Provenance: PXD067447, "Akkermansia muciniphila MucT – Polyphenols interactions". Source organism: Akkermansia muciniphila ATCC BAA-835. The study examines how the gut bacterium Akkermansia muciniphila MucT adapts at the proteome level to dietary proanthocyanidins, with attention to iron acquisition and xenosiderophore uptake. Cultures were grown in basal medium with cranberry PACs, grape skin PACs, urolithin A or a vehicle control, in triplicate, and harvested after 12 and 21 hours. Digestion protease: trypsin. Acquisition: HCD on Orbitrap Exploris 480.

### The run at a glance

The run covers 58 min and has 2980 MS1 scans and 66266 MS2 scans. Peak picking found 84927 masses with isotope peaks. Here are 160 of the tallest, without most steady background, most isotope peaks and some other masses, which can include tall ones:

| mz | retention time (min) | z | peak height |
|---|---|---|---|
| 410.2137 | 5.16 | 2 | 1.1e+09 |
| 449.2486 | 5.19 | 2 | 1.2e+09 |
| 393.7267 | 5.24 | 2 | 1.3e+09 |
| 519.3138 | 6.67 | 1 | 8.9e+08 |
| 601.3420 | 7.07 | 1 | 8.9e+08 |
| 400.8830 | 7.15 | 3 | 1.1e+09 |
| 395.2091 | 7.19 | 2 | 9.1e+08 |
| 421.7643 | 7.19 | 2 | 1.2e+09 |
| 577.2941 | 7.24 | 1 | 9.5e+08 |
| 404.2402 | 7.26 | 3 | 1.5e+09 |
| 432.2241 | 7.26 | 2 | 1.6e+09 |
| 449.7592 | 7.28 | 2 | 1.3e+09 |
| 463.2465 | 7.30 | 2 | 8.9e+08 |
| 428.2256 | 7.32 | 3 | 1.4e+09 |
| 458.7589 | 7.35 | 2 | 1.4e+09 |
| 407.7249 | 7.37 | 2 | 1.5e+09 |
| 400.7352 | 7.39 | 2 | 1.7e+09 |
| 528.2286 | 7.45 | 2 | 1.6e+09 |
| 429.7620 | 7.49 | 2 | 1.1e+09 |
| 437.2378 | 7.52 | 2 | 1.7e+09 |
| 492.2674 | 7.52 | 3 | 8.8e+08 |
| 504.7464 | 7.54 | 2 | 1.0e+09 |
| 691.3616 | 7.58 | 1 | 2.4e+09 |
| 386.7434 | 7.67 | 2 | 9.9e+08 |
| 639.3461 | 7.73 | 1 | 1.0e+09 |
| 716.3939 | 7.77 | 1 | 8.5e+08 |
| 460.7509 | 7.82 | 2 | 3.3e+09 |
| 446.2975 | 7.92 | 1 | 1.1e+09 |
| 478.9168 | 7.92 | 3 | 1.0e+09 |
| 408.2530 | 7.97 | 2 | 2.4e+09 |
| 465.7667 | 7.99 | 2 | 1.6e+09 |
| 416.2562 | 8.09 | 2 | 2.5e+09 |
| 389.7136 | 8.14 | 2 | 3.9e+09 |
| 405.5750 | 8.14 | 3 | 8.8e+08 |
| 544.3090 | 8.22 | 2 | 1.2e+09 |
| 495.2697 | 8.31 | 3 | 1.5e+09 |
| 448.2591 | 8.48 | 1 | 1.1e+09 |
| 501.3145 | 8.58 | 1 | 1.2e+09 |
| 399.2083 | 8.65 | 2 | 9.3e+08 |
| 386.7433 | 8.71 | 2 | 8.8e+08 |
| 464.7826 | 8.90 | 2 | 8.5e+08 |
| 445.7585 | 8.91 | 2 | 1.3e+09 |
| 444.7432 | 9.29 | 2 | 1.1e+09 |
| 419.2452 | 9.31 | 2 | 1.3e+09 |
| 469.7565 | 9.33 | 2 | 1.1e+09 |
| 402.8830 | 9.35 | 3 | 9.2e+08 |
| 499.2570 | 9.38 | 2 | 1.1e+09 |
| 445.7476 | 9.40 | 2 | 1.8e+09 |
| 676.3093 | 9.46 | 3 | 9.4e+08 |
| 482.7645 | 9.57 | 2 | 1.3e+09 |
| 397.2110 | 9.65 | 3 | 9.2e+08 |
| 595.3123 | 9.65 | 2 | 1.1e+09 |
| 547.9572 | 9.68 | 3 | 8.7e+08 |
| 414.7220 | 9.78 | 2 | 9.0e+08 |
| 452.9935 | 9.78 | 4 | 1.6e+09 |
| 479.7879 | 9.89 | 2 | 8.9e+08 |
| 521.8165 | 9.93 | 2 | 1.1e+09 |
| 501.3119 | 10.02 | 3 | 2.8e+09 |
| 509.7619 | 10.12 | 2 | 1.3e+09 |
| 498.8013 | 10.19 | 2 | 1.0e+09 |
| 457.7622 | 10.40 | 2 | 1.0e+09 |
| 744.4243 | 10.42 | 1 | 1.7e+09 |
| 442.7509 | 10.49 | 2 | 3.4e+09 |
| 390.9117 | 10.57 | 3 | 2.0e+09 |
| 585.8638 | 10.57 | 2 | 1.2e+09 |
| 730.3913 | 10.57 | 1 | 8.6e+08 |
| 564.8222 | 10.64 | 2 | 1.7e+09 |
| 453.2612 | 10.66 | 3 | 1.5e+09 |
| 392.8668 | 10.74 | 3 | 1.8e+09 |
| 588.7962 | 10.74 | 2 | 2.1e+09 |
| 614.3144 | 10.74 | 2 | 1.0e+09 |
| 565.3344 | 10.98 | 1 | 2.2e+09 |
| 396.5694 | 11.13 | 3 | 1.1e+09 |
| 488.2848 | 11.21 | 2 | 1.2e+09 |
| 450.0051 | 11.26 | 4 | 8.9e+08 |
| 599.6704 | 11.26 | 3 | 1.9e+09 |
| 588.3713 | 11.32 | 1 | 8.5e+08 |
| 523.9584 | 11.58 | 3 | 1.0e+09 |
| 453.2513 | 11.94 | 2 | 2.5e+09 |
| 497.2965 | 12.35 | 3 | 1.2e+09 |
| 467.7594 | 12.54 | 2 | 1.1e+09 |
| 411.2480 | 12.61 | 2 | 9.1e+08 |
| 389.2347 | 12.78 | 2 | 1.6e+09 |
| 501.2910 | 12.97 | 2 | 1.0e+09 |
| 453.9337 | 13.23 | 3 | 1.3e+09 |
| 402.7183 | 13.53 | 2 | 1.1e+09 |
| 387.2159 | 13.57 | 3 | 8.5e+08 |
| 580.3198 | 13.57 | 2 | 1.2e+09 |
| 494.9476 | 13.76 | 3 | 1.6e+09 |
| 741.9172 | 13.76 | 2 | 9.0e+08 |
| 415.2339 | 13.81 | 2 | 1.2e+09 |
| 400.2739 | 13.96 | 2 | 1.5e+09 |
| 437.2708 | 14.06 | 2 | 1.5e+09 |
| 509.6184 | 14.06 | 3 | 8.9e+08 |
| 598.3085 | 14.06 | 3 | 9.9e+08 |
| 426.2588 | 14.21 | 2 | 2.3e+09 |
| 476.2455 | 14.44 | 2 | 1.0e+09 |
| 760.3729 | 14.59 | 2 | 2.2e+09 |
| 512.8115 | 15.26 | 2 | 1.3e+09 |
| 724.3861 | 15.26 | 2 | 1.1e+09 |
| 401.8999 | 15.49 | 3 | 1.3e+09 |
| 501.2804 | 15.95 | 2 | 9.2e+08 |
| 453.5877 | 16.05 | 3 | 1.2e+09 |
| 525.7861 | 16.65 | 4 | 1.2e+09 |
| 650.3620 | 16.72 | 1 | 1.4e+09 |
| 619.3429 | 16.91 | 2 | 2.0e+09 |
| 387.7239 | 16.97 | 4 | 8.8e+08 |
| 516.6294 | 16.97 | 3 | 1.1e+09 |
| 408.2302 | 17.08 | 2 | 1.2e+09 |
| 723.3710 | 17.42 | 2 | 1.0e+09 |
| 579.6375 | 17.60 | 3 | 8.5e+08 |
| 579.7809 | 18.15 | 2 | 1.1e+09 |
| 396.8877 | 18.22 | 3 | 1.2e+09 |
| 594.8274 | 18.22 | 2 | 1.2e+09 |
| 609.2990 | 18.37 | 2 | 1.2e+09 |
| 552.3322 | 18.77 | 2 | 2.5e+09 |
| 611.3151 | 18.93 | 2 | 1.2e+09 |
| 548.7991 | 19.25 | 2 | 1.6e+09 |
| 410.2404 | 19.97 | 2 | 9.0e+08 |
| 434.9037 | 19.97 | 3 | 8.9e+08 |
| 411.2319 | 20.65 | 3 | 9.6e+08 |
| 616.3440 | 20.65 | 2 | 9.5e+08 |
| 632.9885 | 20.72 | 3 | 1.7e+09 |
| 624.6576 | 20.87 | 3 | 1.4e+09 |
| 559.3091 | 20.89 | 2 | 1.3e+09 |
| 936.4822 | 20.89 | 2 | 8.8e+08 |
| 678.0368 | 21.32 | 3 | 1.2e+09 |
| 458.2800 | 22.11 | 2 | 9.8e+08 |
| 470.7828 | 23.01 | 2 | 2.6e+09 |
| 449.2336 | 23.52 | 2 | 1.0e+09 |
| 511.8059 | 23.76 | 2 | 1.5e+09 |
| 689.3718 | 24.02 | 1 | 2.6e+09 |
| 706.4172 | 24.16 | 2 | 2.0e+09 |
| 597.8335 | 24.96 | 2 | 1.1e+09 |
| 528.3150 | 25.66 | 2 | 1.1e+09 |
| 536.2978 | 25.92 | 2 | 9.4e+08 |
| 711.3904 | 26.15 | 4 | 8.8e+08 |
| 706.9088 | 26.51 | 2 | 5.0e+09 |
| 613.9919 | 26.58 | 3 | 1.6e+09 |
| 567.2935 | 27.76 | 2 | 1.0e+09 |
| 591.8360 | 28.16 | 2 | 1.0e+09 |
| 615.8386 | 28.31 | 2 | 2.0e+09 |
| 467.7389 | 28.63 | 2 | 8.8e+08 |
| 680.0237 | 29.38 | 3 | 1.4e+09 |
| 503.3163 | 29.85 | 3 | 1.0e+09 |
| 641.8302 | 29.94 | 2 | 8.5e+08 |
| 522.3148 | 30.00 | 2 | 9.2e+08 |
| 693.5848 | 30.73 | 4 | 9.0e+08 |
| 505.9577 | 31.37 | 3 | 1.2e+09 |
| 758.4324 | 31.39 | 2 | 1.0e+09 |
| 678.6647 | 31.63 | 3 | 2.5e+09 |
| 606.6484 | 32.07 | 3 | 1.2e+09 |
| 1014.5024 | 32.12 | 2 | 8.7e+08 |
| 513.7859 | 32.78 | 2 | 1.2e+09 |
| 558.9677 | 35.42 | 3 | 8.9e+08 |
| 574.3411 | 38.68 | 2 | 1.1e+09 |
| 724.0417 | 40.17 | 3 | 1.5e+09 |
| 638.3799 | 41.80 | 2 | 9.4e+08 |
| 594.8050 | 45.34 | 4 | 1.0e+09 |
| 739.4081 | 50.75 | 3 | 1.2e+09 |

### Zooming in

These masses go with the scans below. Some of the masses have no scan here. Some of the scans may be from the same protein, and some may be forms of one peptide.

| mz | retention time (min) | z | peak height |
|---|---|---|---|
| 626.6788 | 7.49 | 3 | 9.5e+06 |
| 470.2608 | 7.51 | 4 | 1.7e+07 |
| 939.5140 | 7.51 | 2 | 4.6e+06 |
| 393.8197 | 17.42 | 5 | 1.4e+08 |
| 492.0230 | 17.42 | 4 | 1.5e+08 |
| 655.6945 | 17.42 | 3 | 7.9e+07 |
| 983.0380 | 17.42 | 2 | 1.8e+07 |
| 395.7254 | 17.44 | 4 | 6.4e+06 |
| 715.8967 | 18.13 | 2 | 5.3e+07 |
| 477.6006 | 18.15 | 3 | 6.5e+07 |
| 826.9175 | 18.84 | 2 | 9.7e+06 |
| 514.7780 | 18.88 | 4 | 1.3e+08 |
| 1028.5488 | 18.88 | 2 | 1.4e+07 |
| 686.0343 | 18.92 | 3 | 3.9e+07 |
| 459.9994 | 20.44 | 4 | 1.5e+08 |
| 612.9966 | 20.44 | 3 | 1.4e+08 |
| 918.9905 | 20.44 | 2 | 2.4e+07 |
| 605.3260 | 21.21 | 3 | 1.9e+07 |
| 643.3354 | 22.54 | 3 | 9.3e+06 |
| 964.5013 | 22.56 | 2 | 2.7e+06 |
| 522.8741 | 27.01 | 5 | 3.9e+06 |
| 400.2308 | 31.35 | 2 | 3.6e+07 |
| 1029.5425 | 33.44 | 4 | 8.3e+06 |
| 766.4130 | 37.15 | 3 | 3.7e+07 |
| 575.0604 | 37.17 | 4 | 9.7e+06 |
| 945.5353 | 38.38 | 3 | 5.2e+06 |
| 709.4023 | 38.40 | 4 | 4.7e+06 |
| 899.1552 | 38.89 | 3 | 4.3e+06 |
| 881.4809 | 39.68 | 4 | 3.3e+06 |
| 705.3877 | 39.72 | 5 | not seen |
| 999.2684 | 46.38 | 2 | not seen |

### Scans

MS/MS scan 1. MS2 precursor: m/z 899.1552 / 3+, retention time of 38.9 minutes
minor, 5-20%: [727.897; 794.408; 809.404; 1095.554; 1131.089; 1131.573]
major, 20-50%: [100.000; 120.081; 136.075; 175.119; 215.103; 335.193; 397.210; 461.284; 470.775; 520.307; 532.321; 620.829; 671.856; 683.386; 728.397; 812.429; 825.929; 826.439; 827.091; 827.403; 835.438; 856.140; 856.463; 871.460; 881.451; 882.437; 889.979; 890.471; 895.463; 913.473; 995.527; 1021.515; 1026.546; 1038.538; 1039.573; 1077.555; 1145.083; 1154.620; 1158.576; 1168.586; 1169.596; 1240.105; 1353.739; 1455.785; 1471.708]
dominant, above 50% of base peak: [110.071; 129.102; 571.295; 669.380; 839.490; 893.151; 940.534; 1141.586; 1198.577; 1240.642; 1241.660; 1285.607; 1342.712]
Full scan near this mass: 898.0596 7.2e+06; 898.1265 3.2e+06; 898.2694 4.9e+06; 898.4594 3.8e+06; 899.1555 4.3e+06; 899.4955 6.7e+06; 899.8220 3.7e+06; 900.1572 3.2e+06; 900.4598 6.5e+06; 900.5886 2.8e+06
First choice: ELRNAVETLDVITSDVTGIHATGRK
How sure: 0.99
Peaks accounted for: 110.071: imm H, 129.102: y1-H2O, 215.103: internal DV, 335.193: y6^2, 461.284: y4, 470.775: y9^2, 520.307: y10^2, 532.321: y5, 571.295: b10^2, 620.829: b11^2, 669.380: y6, 671.856: y13^2, 683.386: b6, 727.897: b13^2, 728.397: y14^2, 794.408: b7-H2O, 812.429: b7, 826.439: y16-H2O^2, 835.438: y16^2, 839.490: y8, 856.140: y24^3, 893.151: precursor-H2O^3, 895.463: b8-H2O, 913.473: b8, 940.534: y9, 1026.546: b9, 1141.586: b10, 1154.620: y11, 1240.642: b11, 1241.660: y12, 1342.712: y13, 1353.739: b12, 1455.785: y14

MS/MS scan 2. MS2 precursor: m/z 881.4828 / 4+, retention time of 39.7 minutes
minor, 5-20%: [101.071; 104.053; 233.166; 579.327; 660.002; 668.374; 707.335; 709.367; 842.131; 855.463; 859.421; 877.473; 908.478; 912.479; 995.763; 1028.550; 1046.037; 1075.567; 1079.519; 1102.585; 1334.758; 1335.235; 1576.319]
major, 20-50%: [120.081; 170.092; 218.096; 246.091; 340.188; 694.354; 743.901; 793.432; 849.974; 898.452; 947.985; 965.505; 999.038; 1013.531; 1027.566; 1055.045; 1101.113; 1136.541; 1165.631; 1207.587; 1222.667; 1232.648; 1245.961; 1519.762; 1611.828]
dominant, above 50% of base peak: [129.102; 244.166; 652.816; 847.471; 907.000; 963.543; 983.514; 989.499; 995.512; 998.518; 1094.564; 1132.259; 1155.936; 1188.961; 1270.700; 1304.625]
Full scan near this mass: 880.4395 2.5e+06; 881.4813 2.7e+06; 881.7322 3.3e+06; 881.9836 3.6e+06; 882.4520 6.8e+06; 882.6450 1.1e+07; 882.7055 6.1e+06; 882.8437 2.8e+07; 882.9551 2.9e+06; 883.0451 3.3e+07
First choice: ESVKSPVQGAPLEFQLNLVPVRDALKSAAESSR
How sure: 0.90
Peaks accounted for: 101.071: imm Q, 120.081: imm F, 340.188: internal PLE, 707.335: y7, 743.901: y14^2, 793.432: y15^2, 847.471: y23^3, 849.974: y16^2, 855.463: b8, 907.000: y17^2, 912.479: b9, 963.543: y18^2, 965.505: b10-H2O, 983.514: b10, 1027.566: y19^2, 1101.113: y20^2, 1165.631: y21^2, 1270.700: y23^2
Probable co-eluting peptide: FICSNAGLRQKVEDYAVTILPAGGNDVDLYQR [z=4] - 579.327: y4, 694.354: y5, 1079.519: y9, 1136.541: y10, 1304.625: y12

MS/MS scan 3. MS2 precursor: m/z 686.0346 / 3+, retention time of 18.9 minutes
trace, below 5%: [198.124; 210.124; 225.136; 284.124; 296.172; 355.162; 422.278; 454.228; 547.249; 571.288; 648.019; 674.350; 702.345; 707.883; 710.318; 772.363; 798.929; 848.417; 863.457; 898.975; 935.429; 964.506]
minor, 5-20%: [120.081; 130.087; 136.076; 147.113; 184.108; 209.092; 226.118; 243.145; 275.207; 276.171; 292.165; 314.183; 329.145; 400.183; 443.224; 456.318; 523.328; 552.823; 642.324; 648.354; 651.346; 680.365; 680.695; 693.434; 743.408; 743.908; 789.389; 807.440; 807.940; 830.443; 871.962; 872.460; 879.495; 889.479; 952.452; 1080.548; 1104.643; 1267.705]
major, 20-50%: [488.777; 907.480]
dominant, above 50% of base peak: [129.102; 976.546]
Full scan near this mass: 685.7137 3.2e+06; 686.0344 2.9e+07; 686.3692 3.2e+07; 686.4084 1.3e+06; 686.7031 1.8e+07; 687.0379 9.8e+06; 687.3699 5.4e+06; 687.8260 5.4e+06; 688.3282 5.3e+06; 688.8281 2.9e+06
First choice: NKAEQAFYKPGEAVTFKK
How sure: 0.99
Peaks accounted for: 120.081: imm F, 129.102: y1-H2O, 130.087: y1-NH3, 136.076: imm Y, 147.113: y1, 225.136: b2-H2O, 226.118: b2-NH3, 243.145: b2, 275.207: y2, 276.171: internal FK, 284.124: internal PGE, 292.165: internal YK, 296.172: b3-H2O, 314.183: b3, 329.145: internal AEQ, 355.162: internal PGEA, 400.183: internal AEQA, 422.278: y3, 443.224: b4, 454.228: internal PGEAV, 488.777: y9^2, 523.328: y4, 552.823: y10^2, 571.288: b5, 642.324: b6, 648.019: y17^3, 648.354: y17^3+i, 680.365: precursor-NH3^3, 680.695: precursor-NH3^3+i, 693.434: y6, 707.883: y12^2, 743.408: y13^2, 743.908: y13^2+i, 772.363: b7-NH3, 789.389: b7, 798.929: y14-NH3^2, 807.440: y14^2, 807.940: y14^2+i, 863.457: y15-NH3^2, 871.962: y15^2, 872.460: y15^2+i, 879.495: y8, 898.975: y16-NH3^2, 907.480: y16^2, 935.429: b8-NH3, 952.452: b8, 976.546: y9, 1080.548: b9, 1104.643: y10, 1267.705: y11

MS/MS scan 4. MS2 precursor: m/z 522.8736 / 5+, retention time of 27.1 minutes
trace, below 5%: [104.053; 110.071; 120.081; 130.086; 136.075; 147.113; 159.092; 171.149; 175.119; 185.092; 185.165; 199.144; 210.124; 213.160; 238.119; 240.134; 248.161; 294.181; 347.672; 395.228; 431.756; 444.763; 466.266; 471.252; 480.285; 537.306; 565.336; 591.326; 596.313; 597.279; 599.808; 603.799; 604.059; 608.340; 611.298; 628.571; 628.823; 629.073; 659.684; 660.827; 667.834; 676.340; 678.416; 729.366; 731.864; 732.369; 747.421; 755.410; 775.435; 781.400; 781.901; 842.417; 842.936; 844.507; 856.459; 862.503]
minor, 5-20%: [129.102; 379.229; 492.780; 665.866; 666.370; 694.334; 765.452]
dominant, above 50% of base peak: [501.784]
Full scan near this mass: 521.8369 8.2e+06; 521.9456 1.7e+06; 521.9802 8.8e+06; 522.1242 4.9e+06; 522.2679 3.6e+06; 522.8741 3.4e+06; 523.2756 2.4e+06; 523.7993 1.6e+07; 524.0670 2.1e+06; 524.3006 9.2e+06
First choice: VVVRDGNWNIHELQQKPSGMFR
How sure: 0.90
Peaks accounted for: 104.053: imm M, 110.071: imm H, 120.081: imm F, 159.092: imm W, 171.149: a2, 175.119: y1, 199.144: b2, 347.672: y6^2, 596.313: y10^2, 597.279: y5, 608.340: b6-H2O, 694.334: y6, 729.366: y12^2, 842.936: y14^2

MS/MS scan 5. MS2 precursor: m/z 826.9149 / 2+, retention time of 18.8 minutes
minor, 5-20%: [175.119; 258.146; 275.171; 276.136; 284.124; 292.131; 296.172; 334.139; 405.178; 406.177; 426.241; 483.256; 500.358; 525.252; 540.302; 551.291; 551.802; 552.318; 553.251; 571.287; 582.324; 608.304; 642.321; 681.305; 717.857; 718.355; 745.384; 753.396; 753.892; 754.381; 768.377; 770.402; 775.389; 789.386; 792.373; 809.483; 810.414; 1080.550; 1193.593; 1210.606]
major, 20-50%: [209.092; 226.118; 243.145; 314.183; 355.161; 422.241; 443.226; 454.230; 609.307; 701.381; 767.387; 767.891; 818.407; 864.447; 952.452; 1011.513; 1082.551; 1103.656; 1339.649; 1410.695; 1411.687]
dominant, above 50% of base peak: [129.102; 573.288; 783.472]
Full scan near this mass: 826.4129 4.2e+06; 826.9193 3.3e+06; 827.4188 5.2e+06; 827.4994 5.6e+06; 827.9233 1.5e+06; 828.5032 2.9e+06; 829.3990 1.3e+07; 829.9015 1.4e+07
Relative to scan 3, the neutral mass is about 403.27 Da lighter. The peaks in common include scan 3's b2, b3, b4, b5, b6, b7, b8 and b9. Moved by the same mass: scan 3's y9 to 573.288 (y6 here), y10 to 701.381 (y7 here), y11 to 864.447 (y8 here).
First choice: NKAEQAFYKPGEAVT
How sure: 0.99
Peaks accounted for: 226.118: b2-NH3, 243.145: b2, 284.124: internal PGE, 296.172: b3-H2O, 314.183: b3, 355.161: internal PGEA, 443.226: b4, 454.230: internal PGEAV, 571.287: b5, 573.288: y6, 609.307: b11-NH3^2, 642.321: b6, 701.381: y7, 717.857: b13^2, 718.355: b13^2+i, 767.387: b14^2, 767.891: b14^2+i, 789.386: b7, 818.407: precursor-NH3^2, 864.447: y8, 952.452: b8, 1011.513: y9, 1080.550: b9, 1082.551: y10, 1193.593: y11-NH3, 1210.606: y11, 1339.649: y12, 1410.695: y13, 1411.687: y13+i

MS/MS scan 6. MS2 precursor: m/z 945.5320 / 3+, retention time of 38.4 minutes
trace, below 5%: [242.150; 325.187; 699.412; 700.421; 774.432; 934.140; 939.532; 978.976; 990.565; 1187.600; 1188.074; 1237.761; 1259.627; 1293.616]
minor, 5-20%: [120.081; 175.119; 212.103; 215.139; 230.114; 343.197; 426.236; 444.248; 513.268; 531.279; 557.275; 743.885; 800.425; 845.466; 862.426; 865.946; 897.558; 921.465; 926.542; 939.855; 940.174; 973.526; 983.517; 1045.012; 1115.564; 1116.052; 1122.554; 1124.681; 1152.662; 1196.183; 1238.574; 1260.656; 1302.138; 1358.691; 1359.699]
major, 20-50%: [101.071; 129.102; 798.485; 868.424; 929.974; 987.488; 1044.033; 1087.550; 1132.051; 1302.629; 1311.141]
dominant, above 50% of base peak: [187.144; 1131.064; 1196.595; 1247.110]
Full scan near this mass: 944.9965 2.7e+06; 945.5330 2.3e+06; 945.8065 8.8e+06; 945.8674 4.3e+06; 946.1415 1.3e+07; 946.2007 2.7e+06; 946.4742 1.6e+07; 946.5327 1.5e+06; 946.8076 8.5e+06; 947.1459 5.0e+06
First choice: ESVKSPVQGAPLEFQLNLVPVRDALK
How sure: 0.90
Peaks accounted for: 101.071: imm Q, 120.081: imm F, 129.102: y1-H2O, 426.236: b4-H2O, 444.248: b4, 513.268: b5-H2O, 531.279: b5, 798.485: y7, 897.558: y8, 926.542: y16^2, 939.532: precursor-H2O^3, 939.855: precursor-NH3^3, 983.517: b10, 990.565: y18^2, 1124.681: y10, 1152.662: y21^2, 1196.183: y22^2, 1237.761: y11
Probable co-eluting peptide: TLQTMSSIDQMLNRNEQANMLLQR [z=3] - 175.119: y1, 215.139: b2, 343.197: b3, 774.432: y6, 845.466: y7, 973.526: y8

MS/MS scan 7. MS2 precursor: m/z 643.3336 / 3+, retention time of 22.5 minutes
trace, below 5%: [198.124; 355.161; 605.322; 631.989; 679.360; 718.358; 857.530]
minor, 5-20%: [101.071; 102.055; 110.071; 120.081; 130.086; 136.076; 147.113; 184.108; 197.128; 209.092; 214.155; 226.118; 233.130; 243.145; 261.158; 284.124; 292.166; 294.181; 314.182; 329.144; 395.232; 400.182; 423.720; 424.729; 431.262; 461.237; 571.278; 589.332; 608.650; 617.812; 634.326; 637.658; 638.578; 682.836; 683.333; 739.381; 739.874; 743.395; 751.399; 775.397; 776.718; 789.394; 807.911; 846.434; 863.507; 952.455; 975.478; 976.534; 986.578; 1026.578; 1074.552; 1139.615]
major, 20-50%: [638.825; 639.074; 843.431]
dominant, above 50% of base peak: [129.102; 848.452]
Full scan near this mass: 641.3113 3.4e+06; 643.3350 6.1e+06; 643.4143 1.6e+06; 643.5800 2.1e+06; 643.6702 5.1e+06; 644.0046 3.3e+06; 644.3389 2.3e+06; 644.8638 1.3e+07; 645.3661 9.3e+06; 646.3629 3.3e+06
Relative to scan 3, the neutral mass is about 128.10 Da lighter. The peaks in common include that scan's b2, b3, b5, b7, b8 and y1. Shifted by that mass, divided by the ion's charge: scan 3's y3 to 294.181 (y2 here), y4 to 395.232 (y3 here), y8 to 751.399 (y7 here), y9 to 848.452 (y8 here), y9^2 to 424.729 (y8^2 here).
First choice: NKAEQAFYKPGEAVTFK
How sure: 0.99
Peaks accounted for: 101.071: imm Q, 102.055: imm E, 120.081: imm F, 129.102: y1-H2O, 130.086: y1-NH3, 136.076: imm Y, 147.113: y1, 226.118: b2-NH3, 243.145: b2, 284.124: internal PGE, 292.166: internal YK, 294.181: y2, 314.182: b3, 329.144: internal AEQ, 355.161: internal PGEA, 395.232: y3, 400.182: internal AEQA, 424.729: y8^2, 571.278: b5, 605.322: y16^3, 617.812: b11^2, 637.658: precursor-NH3^3, 679.360: y12^2, 743.395: y13^2, 751.399: y7, 789.394: b7, 807.911: y14^2, 843.431: y15^2, 848.452: y8, 952.455: b8, 1139.615: y10

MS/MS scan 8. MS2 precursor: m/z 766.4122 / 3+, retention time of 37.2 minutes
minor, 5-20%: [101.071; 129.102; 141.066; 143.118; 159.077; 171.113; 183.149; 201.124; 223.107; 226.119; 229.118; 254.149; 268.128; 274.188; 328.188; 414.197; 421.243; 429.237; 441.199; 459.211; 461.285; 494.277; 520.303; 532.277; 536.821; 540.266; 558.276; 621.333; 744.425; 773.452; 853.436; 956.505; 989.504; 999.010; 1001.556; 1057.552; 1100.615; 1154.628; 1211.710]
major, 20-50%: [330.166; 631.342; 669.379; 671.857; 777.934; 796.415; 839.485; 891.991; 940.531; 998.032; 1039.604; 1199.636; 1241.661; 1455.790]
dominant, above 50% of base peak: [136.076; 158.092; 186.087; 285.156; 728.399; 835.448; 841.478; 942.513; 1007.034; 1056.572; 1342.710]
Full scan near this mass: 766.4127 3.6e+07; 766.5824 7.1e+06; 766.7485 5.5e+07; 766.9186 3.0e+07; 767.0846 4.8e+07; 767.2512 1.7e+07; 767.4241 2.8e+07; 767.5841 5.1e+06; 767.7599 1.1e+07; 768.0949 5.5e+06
Against scan 1, the neutral mass is about 398.23 Da lighter. The peaks in common include scan 1's y10^2, y11, y12, y13, y13^2, y14, y14^2 and y16^2. Shifted by that mass: that scan's b6 to 285.156 (b3 here), b7 to 414.197 (b4 here).
First choice: NAVETLDVITSDVTGIHATGRK
How sure: 0.99
Peaks accounted for: 129.102: y1-H2O, 141.066: internal TG-H2O, 143.118: internal AV-CO, 158.092: a2, 159.077: internal TG, 171.113: internal AV, 186.087: b2, 201.124: internal VT, 229.118: internal VE, 268.128: b3-NH3, 285.156: b3, 328.188: internal LDV, 330.166: internal VET, 414.197: b4, 429.237: internal TLDV, 459.211: internal ETLD, 461.285: y4, 520.303: y10^2, 621.333: y12^2, 669.379: y6, 671.857: y13^2, 728.399: y14^2, 777.934: y15^2, 835.448: y16^2, 839.485: y8, 891.991: y17^2, 940.531: y9, 942.513: y18^2, 998.032: y19-H2O^2, 1007.034: y19^2, 1039.604: y10, 1154.628: y11, 1241.661: y12, 1342.710: y13, 1455.790: y14

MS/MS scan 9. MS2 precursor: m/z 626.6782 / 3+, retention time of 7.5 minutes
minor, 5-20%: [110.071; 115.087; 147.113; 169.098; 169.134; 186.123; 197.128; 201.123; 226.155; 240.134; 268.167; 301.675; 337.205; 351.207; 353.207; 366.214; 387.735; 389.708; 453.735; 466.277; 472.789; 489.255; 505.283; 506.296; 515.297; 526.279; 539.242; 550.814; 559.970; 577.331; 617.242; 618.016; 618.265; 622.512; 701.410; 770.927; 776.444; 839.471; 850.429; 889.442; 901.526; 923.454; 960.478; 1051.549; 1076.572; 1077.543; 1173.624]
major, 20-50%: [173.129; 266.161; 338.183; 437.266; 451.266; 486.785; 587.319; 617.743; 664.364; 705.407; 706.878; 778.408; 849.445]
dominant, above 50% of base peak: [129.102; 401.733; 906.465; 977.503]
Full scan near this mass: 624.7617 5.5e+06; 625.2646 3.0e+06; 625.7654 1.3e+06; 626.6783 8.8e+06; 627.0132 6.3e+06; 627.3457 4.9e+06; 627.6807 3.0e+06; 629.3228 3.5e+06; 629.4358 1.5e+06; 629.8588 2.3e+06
First choice: TVHKPAAPVAGANSASSGKK
How sure: 0.99
Peaks accounted for: 110.071: imm H, 129.102: y1-H2O, 147.113: y1, 169.098: internal PA, 169.134: internal PV-CO, 173.129: a2, 186.123: internal GK, 197.128: internal PV, 201.123: b2, 226.155: internal KP, 240.134: internal PAA, 266.161: internal HK, 268.167: internal APV, 338.183: b3, 353.207: b7^2, 389.708: y8^2, 401.733: b8^2, 451.266: b9^2, 453.735: y10^2, 466.277: b4, 486.785: b10^2, 489.255: y11^2, 506.296: y5, 515.297: b11^2, 550.814: b12^2, 559.970: y18^3, 577.331: y6, 587.319: y13^2, 664.364: y7, 705.407: b7, 706.878: y16^2, 770.927: y17^2, 778.408: y8, 849.445: y9, 889.442: y10-NH3, 901.526: b9, 906.465: y10, 960.478: y11-NH3, 977.503: y11, 1076.572: y12, 1173.624: y13

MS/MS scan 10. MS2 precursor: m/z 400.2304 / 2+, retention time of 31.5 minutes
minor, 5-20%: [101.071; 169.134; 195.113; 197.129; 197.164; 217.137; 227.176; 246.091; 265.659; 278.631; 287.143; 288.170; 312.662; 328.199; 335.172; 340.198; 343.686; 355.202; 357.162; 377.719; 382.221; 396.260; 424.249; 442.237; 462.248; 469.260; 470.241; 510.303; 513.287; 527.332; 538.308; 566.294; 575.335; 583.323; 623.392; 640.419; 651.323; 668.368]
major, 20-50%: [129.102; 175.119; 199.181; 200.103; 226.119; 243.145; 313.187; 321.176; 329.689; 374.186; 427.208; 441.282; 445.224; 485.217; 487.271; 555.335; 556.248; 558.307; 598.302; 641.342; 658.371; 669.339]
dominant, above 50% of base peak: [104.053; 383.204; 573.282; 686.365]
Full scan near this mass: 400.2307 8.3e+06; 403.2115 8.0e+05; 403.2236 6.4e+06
First choice: LMPPVSR
How sure: 0.55
Peaks accounted for: 104.053: imm M, 175.119: y1, 217.137: a2, 335.172: y6-NH3^2, 343.686: y6^2, 538.308: b5, 669.339: y6-NH3, 686.365: y6

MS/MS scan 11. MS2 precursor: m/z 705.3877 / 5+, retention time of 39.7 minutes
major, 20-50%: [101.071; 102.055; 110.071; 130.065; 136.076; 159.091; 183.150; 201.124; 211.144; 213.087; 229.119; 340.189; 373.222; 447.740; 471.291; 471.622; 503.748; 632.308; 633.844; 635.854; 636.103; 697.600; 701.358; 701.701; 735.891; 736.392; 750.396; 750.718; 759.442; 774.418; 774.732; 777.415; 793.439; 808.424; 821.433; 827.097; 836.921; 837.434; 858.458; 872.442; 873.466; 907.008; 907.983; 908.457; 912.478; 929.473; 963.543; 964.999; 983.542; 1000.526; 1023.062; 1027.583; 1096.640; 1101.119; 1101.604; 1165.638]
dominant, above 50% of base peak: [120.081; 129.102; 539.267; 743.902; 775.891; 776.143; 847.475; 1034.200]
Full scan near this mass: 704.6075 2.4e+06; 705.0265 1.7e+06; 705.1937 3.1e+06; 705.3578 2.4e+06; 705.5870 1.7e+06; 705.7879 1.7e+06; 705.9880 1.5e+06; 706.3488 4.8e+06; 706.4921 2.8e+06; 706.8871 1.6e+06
Same neutral mass as scan 2, at another charge and at about the same time. Recurring here: scan 2's y14^2, y15^2, y17^2, y18^2, y19^2, y20^2, y21^2 and y23^3.
First choice: ESVKSPVQGAPLEFQLNLVPVRDALKSAAESSR
How sure: 0.90
Peaks accounted for: 101.071: imm Q, 102.055: a1, 120.081: imm F, 340.189: internal PLE, 447.740: b9-H2O^2, 743.902: y14^2, 777.415: y21^3, 793.439: y15^2, 837.434: b8-H2O, 847.475: y23^3, 907.008: y17^2, 912.478: b9, 963.543: y18^2, 1027.583: y19^2, 1101.119: y20^2, 1165.638: y21^2

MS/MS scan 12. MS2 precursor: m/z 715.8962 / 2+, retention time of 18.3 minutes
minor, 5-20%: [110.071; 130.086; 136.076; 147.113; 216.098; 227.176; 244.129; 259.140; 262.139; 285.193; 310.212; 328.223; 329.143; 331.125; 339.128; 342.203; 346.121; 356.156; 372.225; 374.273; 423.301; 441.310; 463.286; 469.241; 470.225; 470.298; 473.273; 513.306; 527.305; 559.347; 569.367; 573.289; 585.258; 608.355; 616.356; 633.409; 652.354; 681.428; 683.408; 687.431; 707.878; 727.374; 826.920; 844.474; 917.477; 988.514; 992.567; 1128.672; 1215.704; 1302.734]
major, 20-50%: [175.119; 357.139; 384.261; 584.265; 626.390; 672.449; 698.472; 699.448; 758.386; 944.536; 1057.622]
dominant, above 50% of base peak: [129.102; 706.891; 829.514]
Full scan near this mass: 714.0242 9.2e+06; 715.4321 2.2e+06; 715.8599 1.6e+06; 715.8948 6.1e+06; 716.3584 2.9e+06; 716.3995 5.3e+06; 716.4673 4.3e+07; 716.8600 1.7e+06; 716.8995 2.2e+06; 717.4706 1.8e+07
First choice: QSSALDPVGITSKK
How sure: 0.99
Peaks accounted for: 129.102: y1-H2O, 130.086: y1-NH3, 147.113: y1, 216.098: b2, 356.156: b4-H2O, 357.139: b4-NH3, 463.286: y4, 469.241: b5-H2O, 470.225: b5-NH3, 559.347: y5-NH3, 584.265: b6-H2O, 585.258: b6-NH3, 608.355: y12^2, 616.356: y6-NH3, 706.891: precursor-H2O^2, 829.514: y8, 944.536: y9, 1057.622: y10, 1128.672: y11, 1215.704: y12, 1302.734: y13

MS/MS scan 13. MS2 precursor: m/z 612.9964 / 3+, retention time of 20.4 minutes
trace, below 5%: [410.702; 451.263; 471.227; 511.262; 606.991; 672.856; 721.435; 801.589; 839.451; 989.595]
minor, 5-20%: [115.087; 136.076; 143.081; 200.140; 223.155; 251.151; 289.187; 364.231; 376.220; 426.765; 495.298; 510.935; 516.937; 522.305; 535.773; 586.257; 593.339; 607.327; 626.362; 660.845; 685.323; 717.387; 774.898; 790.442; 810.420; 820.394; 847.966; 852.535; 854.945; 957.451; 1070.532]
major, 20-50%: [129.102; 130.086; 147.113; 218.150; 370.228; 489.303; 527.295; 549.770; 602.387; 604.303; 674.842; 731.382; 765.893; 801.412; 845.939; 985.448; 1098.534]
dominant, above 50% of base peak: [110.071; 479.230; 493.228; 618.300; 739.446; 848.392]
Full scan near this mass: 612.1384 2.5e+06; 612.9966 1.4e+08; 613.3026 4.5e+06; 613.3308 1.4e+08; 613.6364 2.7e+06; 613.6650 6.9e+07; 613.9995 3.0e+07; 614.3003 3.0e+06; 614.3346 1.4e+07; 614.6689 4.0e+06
First choice: AADGRDVYHIHIISAAK
How sure: 0.99
Peaks accounted for: 110.071: imm H, 115.087: a2, 129.102: y1-H2O, 130.086: y1-NH3, 136.076: imm Y, 143.081: b2, 147.113: y1, 200.140: y2-H2O, 218.150: y2, 223.155: internal HI-CO, 251.151: internal HI, 289.187: y3, 370.228: y7^2, 376.220: y4, 426.765: y8^2, 451.263: internal HIIS, 471.227: b5, 489.303: y5, 493.228: b9^2, 495.298: y9^2, 527.295: y14^3, 549.770: b10^2, 586.257: b6, 602.387: y6, 606.991: precursor-H2O^3, 607.327: precursor-NH3^3, 618.300: b11^2, 626.362: y11^2, 674.842: b12^2, 685.323: b7, 721.435: y7-H2O, 731.382: b13^2, 739.446: y7, 765.893: b14-H2O^2, 774.898: b14^2, 790.442: y14^2, 801.412: b15-H2O^2, 810.420: b15^2, 820.394: a8, 845.939: b16^2, 848.392: b8, 852.535: y8, 957.451: a9, 985.448: b9, 989.595: y9, 1070.532: a10, 1098.534: b10

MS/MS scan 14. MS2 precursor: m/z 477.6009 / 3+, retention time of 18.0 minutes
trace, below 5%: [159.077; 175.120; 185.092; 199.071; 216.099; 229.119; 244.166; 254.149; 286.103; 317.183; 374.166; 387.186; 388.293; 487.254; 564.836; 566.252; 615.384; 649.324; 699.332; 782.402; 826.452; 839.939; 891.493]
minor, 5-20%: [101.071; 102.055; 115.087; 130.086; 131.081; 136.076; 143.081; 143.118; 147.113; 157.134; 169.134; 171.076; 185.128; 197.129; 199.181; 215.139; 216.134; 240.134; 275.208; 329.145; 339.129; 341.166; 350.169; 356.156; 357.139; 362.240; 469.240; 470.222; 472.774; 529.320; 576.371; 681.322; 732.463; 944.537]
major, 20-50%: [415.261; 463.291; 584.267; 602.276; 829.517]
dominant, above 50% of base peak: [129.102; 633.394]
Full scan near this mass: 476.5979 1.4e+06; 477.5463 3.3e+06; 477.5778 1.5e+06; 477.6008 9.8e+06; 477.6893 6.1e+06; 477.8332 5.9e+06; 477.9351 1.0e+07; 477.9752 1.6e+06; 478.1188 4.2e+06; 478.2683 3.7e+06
The same neutral mass as scan 12, in a different charge state and at about the same time. The peaks in common include scan 12's b2, y1, y4, y8 and y9.
First choice: QSSALDPVGITSKK
How sure: 0.99
Peaks accounted for: 101.071: a1, 129.102: y1-H2O, 130.086: y1-NH3, 131.081: internal SA-CO, 147.113: y1, 157.134: internal AL-CO, 159.077: internal SA, 169.134: internal PV-CO, 185.128: internal AL, 197.129: internal PV, 199.071: b2-NH3, 215.139: internal IT, 216.099: b2, 216.134: internal SK, 229.119: internal LD, 254.149: internal PVG, 275.208: y2, 286.103: b3-NH3, 317.183: internal TSK, 356.156: b4-H2O, 357.139: b4-NH3, 362.240: y3, 374.166: b4, 387.186: internal SALD, 415.261: y8^2, 463.291: y4, 469.240: b5-H2O, 470.222: b5-NH3, 472.774: y9^2, 487.254: b5, 529.320: y10^2, 564.836: y11^2, 576.371: y5, 584.267: b6-H2O, 602.276: b6, 615.384: y6-H2O, 633.394: y6, 681.322: b7-H2O, 699.332: b7, 732.463: y7, 829.517: y8, 944.537: y9

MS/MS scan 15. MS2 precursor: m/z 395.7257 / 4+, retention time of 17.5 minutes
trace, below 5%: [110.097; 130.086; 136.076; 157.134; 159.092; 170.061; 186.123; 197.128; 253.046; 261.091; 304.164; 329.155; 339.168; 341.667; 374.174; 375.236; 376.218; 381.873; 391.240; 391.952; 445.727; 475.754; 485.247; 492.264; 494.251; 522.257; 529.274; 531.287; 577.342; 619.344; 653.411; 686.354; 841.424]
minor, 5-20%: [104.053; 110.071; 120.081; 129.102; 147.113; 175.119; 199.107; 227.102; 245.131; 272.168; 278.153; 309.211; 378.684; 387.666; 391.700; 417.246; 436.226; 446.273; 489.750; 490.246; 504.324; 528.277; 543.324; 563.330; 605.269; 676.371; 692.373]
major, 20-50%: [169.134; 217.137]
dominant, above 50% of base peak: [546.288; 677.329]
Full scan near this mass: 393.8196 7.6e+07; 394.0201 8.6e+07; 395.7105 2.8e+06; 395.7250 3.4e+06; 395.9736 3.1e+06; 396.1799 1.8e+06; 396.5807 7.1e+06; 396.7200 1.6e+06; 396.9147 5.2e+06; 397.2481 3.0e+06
First choice: GRDVYHIHIISAAK
How sure: 0.45
Peaks accounted for: 110.071: imm H, 129.102: y1-H2O, 130.086: y1-NH3, 136.076: imm Y, 147.113: y1, 329.155: b3, 376.218: y4, 489.750: b8^2, 546.288: b9^2, 841.424: b7

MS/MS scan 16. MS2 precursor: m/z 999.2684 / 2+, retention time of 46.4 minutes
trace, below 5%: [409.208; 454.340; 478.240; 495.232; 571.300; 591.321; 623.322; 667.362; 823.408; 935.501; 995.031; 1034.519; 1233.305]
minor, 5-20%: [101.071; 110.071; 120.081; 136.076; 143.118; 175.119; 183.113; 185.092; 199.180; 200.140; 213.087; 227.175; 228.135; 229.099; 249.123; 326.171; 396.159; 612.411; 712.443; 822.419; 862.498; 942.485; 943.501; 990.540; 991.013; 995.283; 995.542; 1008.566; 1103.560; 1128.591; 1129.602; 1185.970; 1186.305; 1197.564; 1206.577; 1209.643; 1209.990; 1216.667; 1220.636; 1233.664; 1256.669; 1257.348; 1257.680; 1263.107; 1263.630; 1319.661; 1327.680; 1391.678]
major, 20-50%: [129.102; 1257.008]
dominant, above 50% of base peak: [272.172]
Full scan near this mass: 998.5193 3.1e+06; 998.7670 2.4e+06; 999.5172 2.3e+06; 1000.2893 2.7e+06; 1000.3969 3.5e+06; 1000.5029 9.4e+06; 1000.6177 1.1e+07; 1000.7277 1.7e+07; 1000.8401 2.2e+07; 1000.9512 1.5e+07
First choice: not identified

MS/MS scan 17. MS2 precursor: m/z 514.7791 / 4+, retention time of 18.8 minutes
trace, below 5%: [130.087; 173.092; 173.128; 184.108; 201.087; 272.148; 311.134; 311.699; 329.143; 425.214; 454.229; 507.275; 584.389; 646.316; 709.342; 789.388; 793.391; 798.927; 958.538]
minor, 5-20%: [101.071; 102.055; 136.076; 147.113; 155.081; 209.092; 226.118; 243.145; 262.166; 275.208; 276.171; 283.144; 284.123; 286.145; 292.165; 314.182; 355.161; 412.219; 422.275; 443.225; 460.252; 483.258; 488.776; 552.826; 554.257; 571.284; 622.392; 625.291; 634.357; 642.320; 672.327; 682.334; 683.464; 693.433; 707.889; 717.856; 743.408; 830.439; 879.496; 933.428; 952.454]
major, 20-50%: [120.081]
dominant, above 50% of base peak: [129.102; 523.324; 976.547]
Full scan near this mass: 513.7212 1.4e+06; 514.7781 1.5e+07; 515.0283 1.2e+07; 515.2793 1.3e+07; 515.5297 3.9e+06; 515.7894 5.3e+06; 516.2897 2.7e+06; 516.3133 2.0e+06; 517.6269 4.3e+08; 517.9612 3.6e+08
Same neutral mass as scan 3, in a different charge state and at about the same time. Recurring here: scan 3's y4, y6, y8, y9, y9^2, y10^2, y12^2 and y13^2.
First choice: NKAEQAFYKPGEAVTFKK
How sure: 0.99
Peaks accounted for: 101.071: imm Q, 102.055: imm E, 120.081: imm F, 129.102: y1-H2O, 130.087: y1-NH3, 136.076: imm Y, 147.113: y1, 155.081: internal PG, 173.092: internal AE-CO, 201.087: internal AE, 226.118: b2-NH3, 243.145: b2, 262.166: y4^2, 275.208: y2, 276.171: internal FK, 284.123: internal PGE, 286.145: b5^2, 292.165: internal YK, 311.134: internal AEQ-H2O, 311.699: y5^2, 314.182: b3, 329.143: internal AEQ, 355.161: internal PGEA, 412.219: internal KPGE, 422.275: y3, 425.214: b4-H2O, 443.225: b4, 454.229: internal PGEAV, 488.776: y9^2, 523.324: y4, 552.826: y10^2, 554.257: b5-NH3, 571.284: b5, 622.392: y5, 625.291: b6-NH3, 634.357: y11^2, 642.320: b6, 682.334: b12^2, 693.433: y6, 707.889: y12^2, 709.342: b13-NH3^2, 717.856: b13^2, 743.408: y13^2, 789.388: b7, 798.927: y14-NH3^2, 879.496: y8, 952.454: b8, 958.538: y9-H2O, 976.547: y9

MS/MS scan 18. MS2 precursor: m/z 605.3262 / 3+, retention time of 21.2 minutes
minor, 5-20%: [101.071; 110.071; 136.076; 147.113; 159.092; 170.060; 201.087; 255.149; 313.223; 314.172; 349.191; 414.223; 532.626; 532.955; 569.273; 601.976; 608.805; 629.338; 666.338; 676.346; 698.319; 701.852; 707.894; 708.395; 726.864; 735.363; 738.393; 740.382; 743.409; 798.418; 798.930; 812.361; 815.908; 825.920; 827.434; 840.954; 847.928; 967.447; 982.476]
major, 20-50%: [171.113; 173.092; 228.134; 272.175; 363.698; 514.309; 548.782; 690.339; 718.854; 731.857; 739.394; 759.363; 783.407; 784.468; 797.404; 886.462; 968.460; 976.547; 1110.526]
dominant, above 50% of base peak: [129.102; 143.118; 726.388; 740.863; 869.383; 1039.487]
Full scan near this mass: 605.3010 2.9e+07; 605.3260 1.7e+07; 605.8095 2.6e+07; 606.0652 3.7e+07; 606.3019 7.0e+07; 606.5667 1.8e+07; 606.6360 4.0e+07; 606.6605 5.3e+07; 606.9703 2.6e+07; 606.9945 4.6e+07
Relative to scan 3, this peptide measures about 242.13 Da lighter. The peaks in common include scan 3's y1, y9, y12^2 and y13^2.
First choice: AEQAFYKPGEAVTFKK
How sure: 0.90
Peaks accounted for: 101.071: imm Q, 129.102: y1-H2O, 136.076: imm Y, 147.113: y1, 173.092: a2, 201.087: b2, 707.894: y12^2, 708.395: y12^2+i, 743.409: y13^2, 798.930: y14-NH3^2, 976.547: y9
Probable co-eluting peptide: VAGLGNEGYAMK [z=2] - 171.113: b2, 228.134: b3, 349.191: y3, 569.273: y5, 698.319: y6, 812.361: y7, 869.383: y8, 1039.487: y10, 1110.526: y11

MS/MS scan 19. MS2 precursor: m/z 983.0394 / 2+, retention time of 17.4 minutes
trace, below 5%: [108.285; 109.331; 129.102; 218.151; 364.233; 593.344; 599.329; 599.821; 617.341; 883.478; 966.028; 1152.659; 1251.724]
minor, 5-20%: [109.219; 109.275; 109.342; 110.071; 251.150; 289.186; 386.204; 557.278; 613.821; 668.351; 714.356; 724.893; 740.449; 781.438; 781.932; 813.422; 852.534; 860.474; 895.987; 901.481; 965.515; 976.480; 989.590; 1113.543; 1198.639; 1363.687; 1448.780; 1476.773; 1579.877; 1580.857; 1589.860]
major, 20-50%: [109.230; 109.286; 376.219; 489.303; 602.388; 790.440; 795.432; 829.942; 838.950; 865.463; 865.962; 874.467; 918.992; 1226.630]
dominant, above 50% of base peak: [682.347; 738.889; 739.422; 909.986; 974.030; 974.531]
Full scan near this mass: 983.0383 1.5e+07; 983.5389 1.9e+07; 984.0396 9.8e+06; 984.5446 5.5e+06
Against scan 13, this peptide measures about 128.10 Da heavier. Shared peaks include that scan's y2, y3, y4, y5, y6, y8, y9 and y14^2. Shifted by that mass: scan 13's b5 to 599.329 (b6 here), b6 to 714.356 (b7 here), b7 to 813.422 (b8 here), b8 to 976.480 (b9 here), b9 to 1113.543 (b10 here).
First choice: KAADGRDVYHIHIISAAK
How sure: 0.99
Peaks accounted for: 110.071: imm H, 129.102: y1-H2O, 218.151: y2, 251.150: internal HI, 289.186: y3, 364.233: internal IHI, 376.219: y4, 386.204: b4, 489.303: y5, 557.278: b10^2, 599.329: b6, 602.388: y6, 613.821: b11^2, 682.347: b12^2, 714.356: b7, 738.889: b13^2, 781.438: y14-H2O^2, 781.932: y14-NH3^2, 790.440: y14^2, 795.432: b14^2, 813.422: b8, 829.942: b15-H2O^2, 838.950: b15^2, 852.534: y8, 865.463: b16-H2O^2, 865.962: b16-NH3^2, 874.467: b16^2, 883.478: y16^2, 901.481: b17-NH3^2, 909.986: b17^2, 918.992: y17^2, 974.030: precursor-H2O^2, 974.531: precursor-NH3^2, 976.480: b9, 989.590: y9, 1113.543: b10, 1152.659: y10, 1198.639: a11, 1226.630: b11, 1251.724: y11, 1363.687: b12, 1448.780: a13, 1476.773: b13, 1579.877: y14, 1589.860: b14

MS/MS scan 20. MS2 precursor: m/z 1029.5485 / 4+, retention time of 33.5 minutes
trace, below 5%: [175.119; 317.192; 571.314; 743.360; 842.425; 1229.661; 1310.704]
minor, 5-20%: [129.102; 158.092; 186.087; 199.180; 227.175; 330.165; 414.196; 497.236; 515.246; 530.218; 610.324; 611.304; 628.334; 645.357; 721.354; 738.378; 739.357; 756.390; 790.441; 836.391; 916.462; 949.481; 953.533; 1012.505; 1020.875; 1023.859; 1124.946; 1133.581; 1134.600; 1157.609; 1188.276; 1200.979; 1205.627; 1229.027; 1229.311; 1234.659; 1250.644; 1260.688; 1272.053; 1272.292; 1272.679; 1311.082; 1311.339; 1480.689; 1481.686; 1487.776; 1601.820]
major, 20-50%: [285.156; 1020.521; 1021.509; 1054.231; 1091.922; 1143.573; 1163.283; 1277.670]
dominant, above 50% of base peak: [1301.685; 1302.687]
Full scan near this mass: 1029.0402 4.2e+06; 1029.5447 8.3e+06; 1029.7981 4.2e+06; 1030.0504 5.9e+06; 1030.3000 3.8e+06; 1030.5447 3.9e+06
Compared with scan 8, this peptide measures about 1817.95 Da heavier. The peaks in common include that scan's b2, b3 and b4.
First choice: NAVETLDVITSDVTGIHATGRKAADGRDVYHIHIISAAK
How sure: 0.90
Peaks accounted for: 129.102: y1-H2O, 158.092: a2, 186.087: b2, 285.156: b3, 330.165: internal VET, 414.196: b4, 497.236: b5-H2O, 515.246: b5, 610.324: b6-H2O, 611.304: b6-NH3, 628.334: b6, 743.360: b7, 790.441: y14^2, 842.425: b8, 1054.231: y30^3, 1091.922: y31^3, 1124.946: y32^3, 1143.573: b11, 1163.283: y33^3, 1200.979: y34^3, 1234.659: y35^3, 1277.670: y36^3, 1310.704: y37^3
Probable co-eluting peptide: IITENGQPALALDEQFAAR [z=2] - 175.119: y1, 227.175: b2, 317.192: y3, 756.390: b7, 836.391: y7, 1301.685: y12

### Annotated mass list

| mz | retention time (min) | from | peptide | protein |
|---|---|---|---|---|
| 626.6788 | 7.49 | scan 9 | TVHKPAAPVAGANSASSGKK | ErfK/YbiS/YcfS/YnhG family protein (B2UNB2) |
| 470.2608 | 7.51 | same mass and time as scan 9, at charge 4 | TVHKPAAPVAGANSASSGKK | ErfK/YbiS/YcfS/YnhG family protein (B2UNB2) |
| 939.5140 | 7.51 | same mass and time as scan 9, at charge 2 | TVHKPAAPVAGANSASSGKK | ErfK/YbiS/YcfS/YnhG family protein (B2UNB2) |
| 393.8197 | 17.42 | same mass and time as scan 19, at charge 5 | KAADGRDVYHIHIISAAK | Uncharacterized protein (B2UNY1) |
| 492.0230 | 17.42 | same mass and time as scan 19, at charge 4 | KAADGRDVYHIHIISAAK | Uncharacterized protein (B2UNY1) |
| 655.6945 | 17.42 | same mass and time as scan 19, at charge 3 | KAADGRDVYHIHIISAAK | Uncharacterized protein (B2UNY1) |
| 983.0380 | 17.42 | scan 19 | KAADGRDVYHIHIISAAK | Uncharacterized protein (B2UNY1) |
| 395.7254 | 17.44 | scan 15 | GRDVYHIHIISAAK (only a guess) | Uncharacterized protein (B2UNY1), if the peptide is right |
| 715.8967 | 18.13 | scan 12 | QSSALDPVGITSKK | Lipoprotein (B2ULZ8) |
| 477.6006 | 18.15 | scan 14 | QSSALDPVGITSKK | Lipoprotein (B2ULZ8) |
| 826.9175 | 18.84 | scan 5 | NKAEQAFYKPGEAVT | Lipoprotein (B2ULZ8) |
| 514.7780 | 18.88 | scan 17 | NKAEQAFYKPGEAVTFKK | Lipoprotein (B2ULZ8) |
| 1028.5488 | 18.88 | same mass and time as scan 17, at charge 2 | NKAEQAFYKPGEAVTFKK | Lipoprotein (B2ULZ8) |
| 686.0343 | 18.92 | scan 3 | NKAEQAFYKPGEAVTFKK | Lipoprotein (B2ULZ8) |
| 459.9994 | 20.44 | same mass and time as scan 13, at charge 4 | AADGRDVYHIHIISAAK | Uncharacterized protein (B2UNY1) |
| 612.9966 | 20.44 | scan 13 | AADGRDVYHIHIISAAK | Uncharacterized protein (B2UNY1) |
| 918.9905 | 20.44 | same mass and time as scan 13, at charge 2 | AADGRDVYHIHIISAAK | Uncharacterized protein (B2UNY1) |
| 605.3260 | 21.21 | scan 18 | AEQAFYKPGEAVTFKK | Lipoprotein (B2ULZ8) |
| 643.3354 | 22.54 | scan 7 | NKAEQAFYKPGEAVTFK | Lipoprotein (B2ULZ8) |
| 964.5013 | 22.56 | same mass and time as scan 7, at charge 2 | NKAEQAFYKPGEAVTFK | Lipoprotein (B2ULZ8) |
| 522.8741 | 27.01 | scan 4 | VVVRDGNWNIHELQQKPSGMFR | ErfK/YbiS/YcfS/YnhG family protein (B2UNB2) |
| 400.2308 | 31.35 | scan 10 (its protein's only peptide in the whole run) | LMPPVSR (uncertain) | Type I restriction enzyme endonuclease subunit (A0AAX0WK22), if the peptide is right (rests on one peptide) |
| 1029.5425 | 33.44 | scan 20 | NAVETLDVITSDVTGIHATGRKAADGRDVYHIHIISAAK | Uncharacterized protein (B2UNY1) |
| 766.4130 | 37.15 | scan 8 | NAVETLDVITSDVTGIHATGRK | Uncharacterized protein (B2UNY1) |
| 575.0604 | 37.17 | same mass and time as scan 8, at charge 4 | NAVETLDVITSDVTGIHATGRK | Uncharacterized protein (B2UNY1) |
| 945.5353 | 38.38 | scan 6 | ESVKSPVQGAPLEFQLNLVPVRDALK | Uncharacterized protein (B2UNY1) |
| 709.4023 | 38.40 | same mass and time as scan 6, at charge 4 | ESVKSPVQGAPLEFQLNLVPVRDALK | Uncharacterized protein (B2UNY1) |
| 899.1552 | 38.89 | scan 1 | ELRNAVETLDVITSDVTGIHATGRK | Uncharacterized protein (B2UNY1) |
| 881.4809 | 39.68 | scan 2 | ESVKSPVQGAPLEFQLNLVPVRDALKSAAESSR | Uncharacterized protein (B2UNY1) |
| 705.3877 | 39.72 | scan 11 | ESVKSPVQGAPLEFQLNLVPVRDALKSAAESSR | Uncharacterized protein (B2UNY1) |
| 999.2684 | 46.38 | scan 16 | unknown | - |

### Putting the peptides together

- Scans 1, 2, 6, 8, 11, 13, 19 and 20: 7 peptides of Uncharacterized protein (Amuc_0513, B2UNY1). These scans cover residues 659-733 of its 733 residues. Scan 15 may belong here too.
- Scans 3, 5, 7, 12, 14, 17 and 18: 5 peptides of Lipoprotein (Amuc_1622, B2ULZ8). These scans cover residues 29-42 and 47-64 of its 202 residues.
- Scans 4 and 9: 2 peptides of ErfK/YbiS/YcfS/YnhG family protein (Amuc_0385, B2UNB2). These scans cover residues 204-245 of its 292 residues.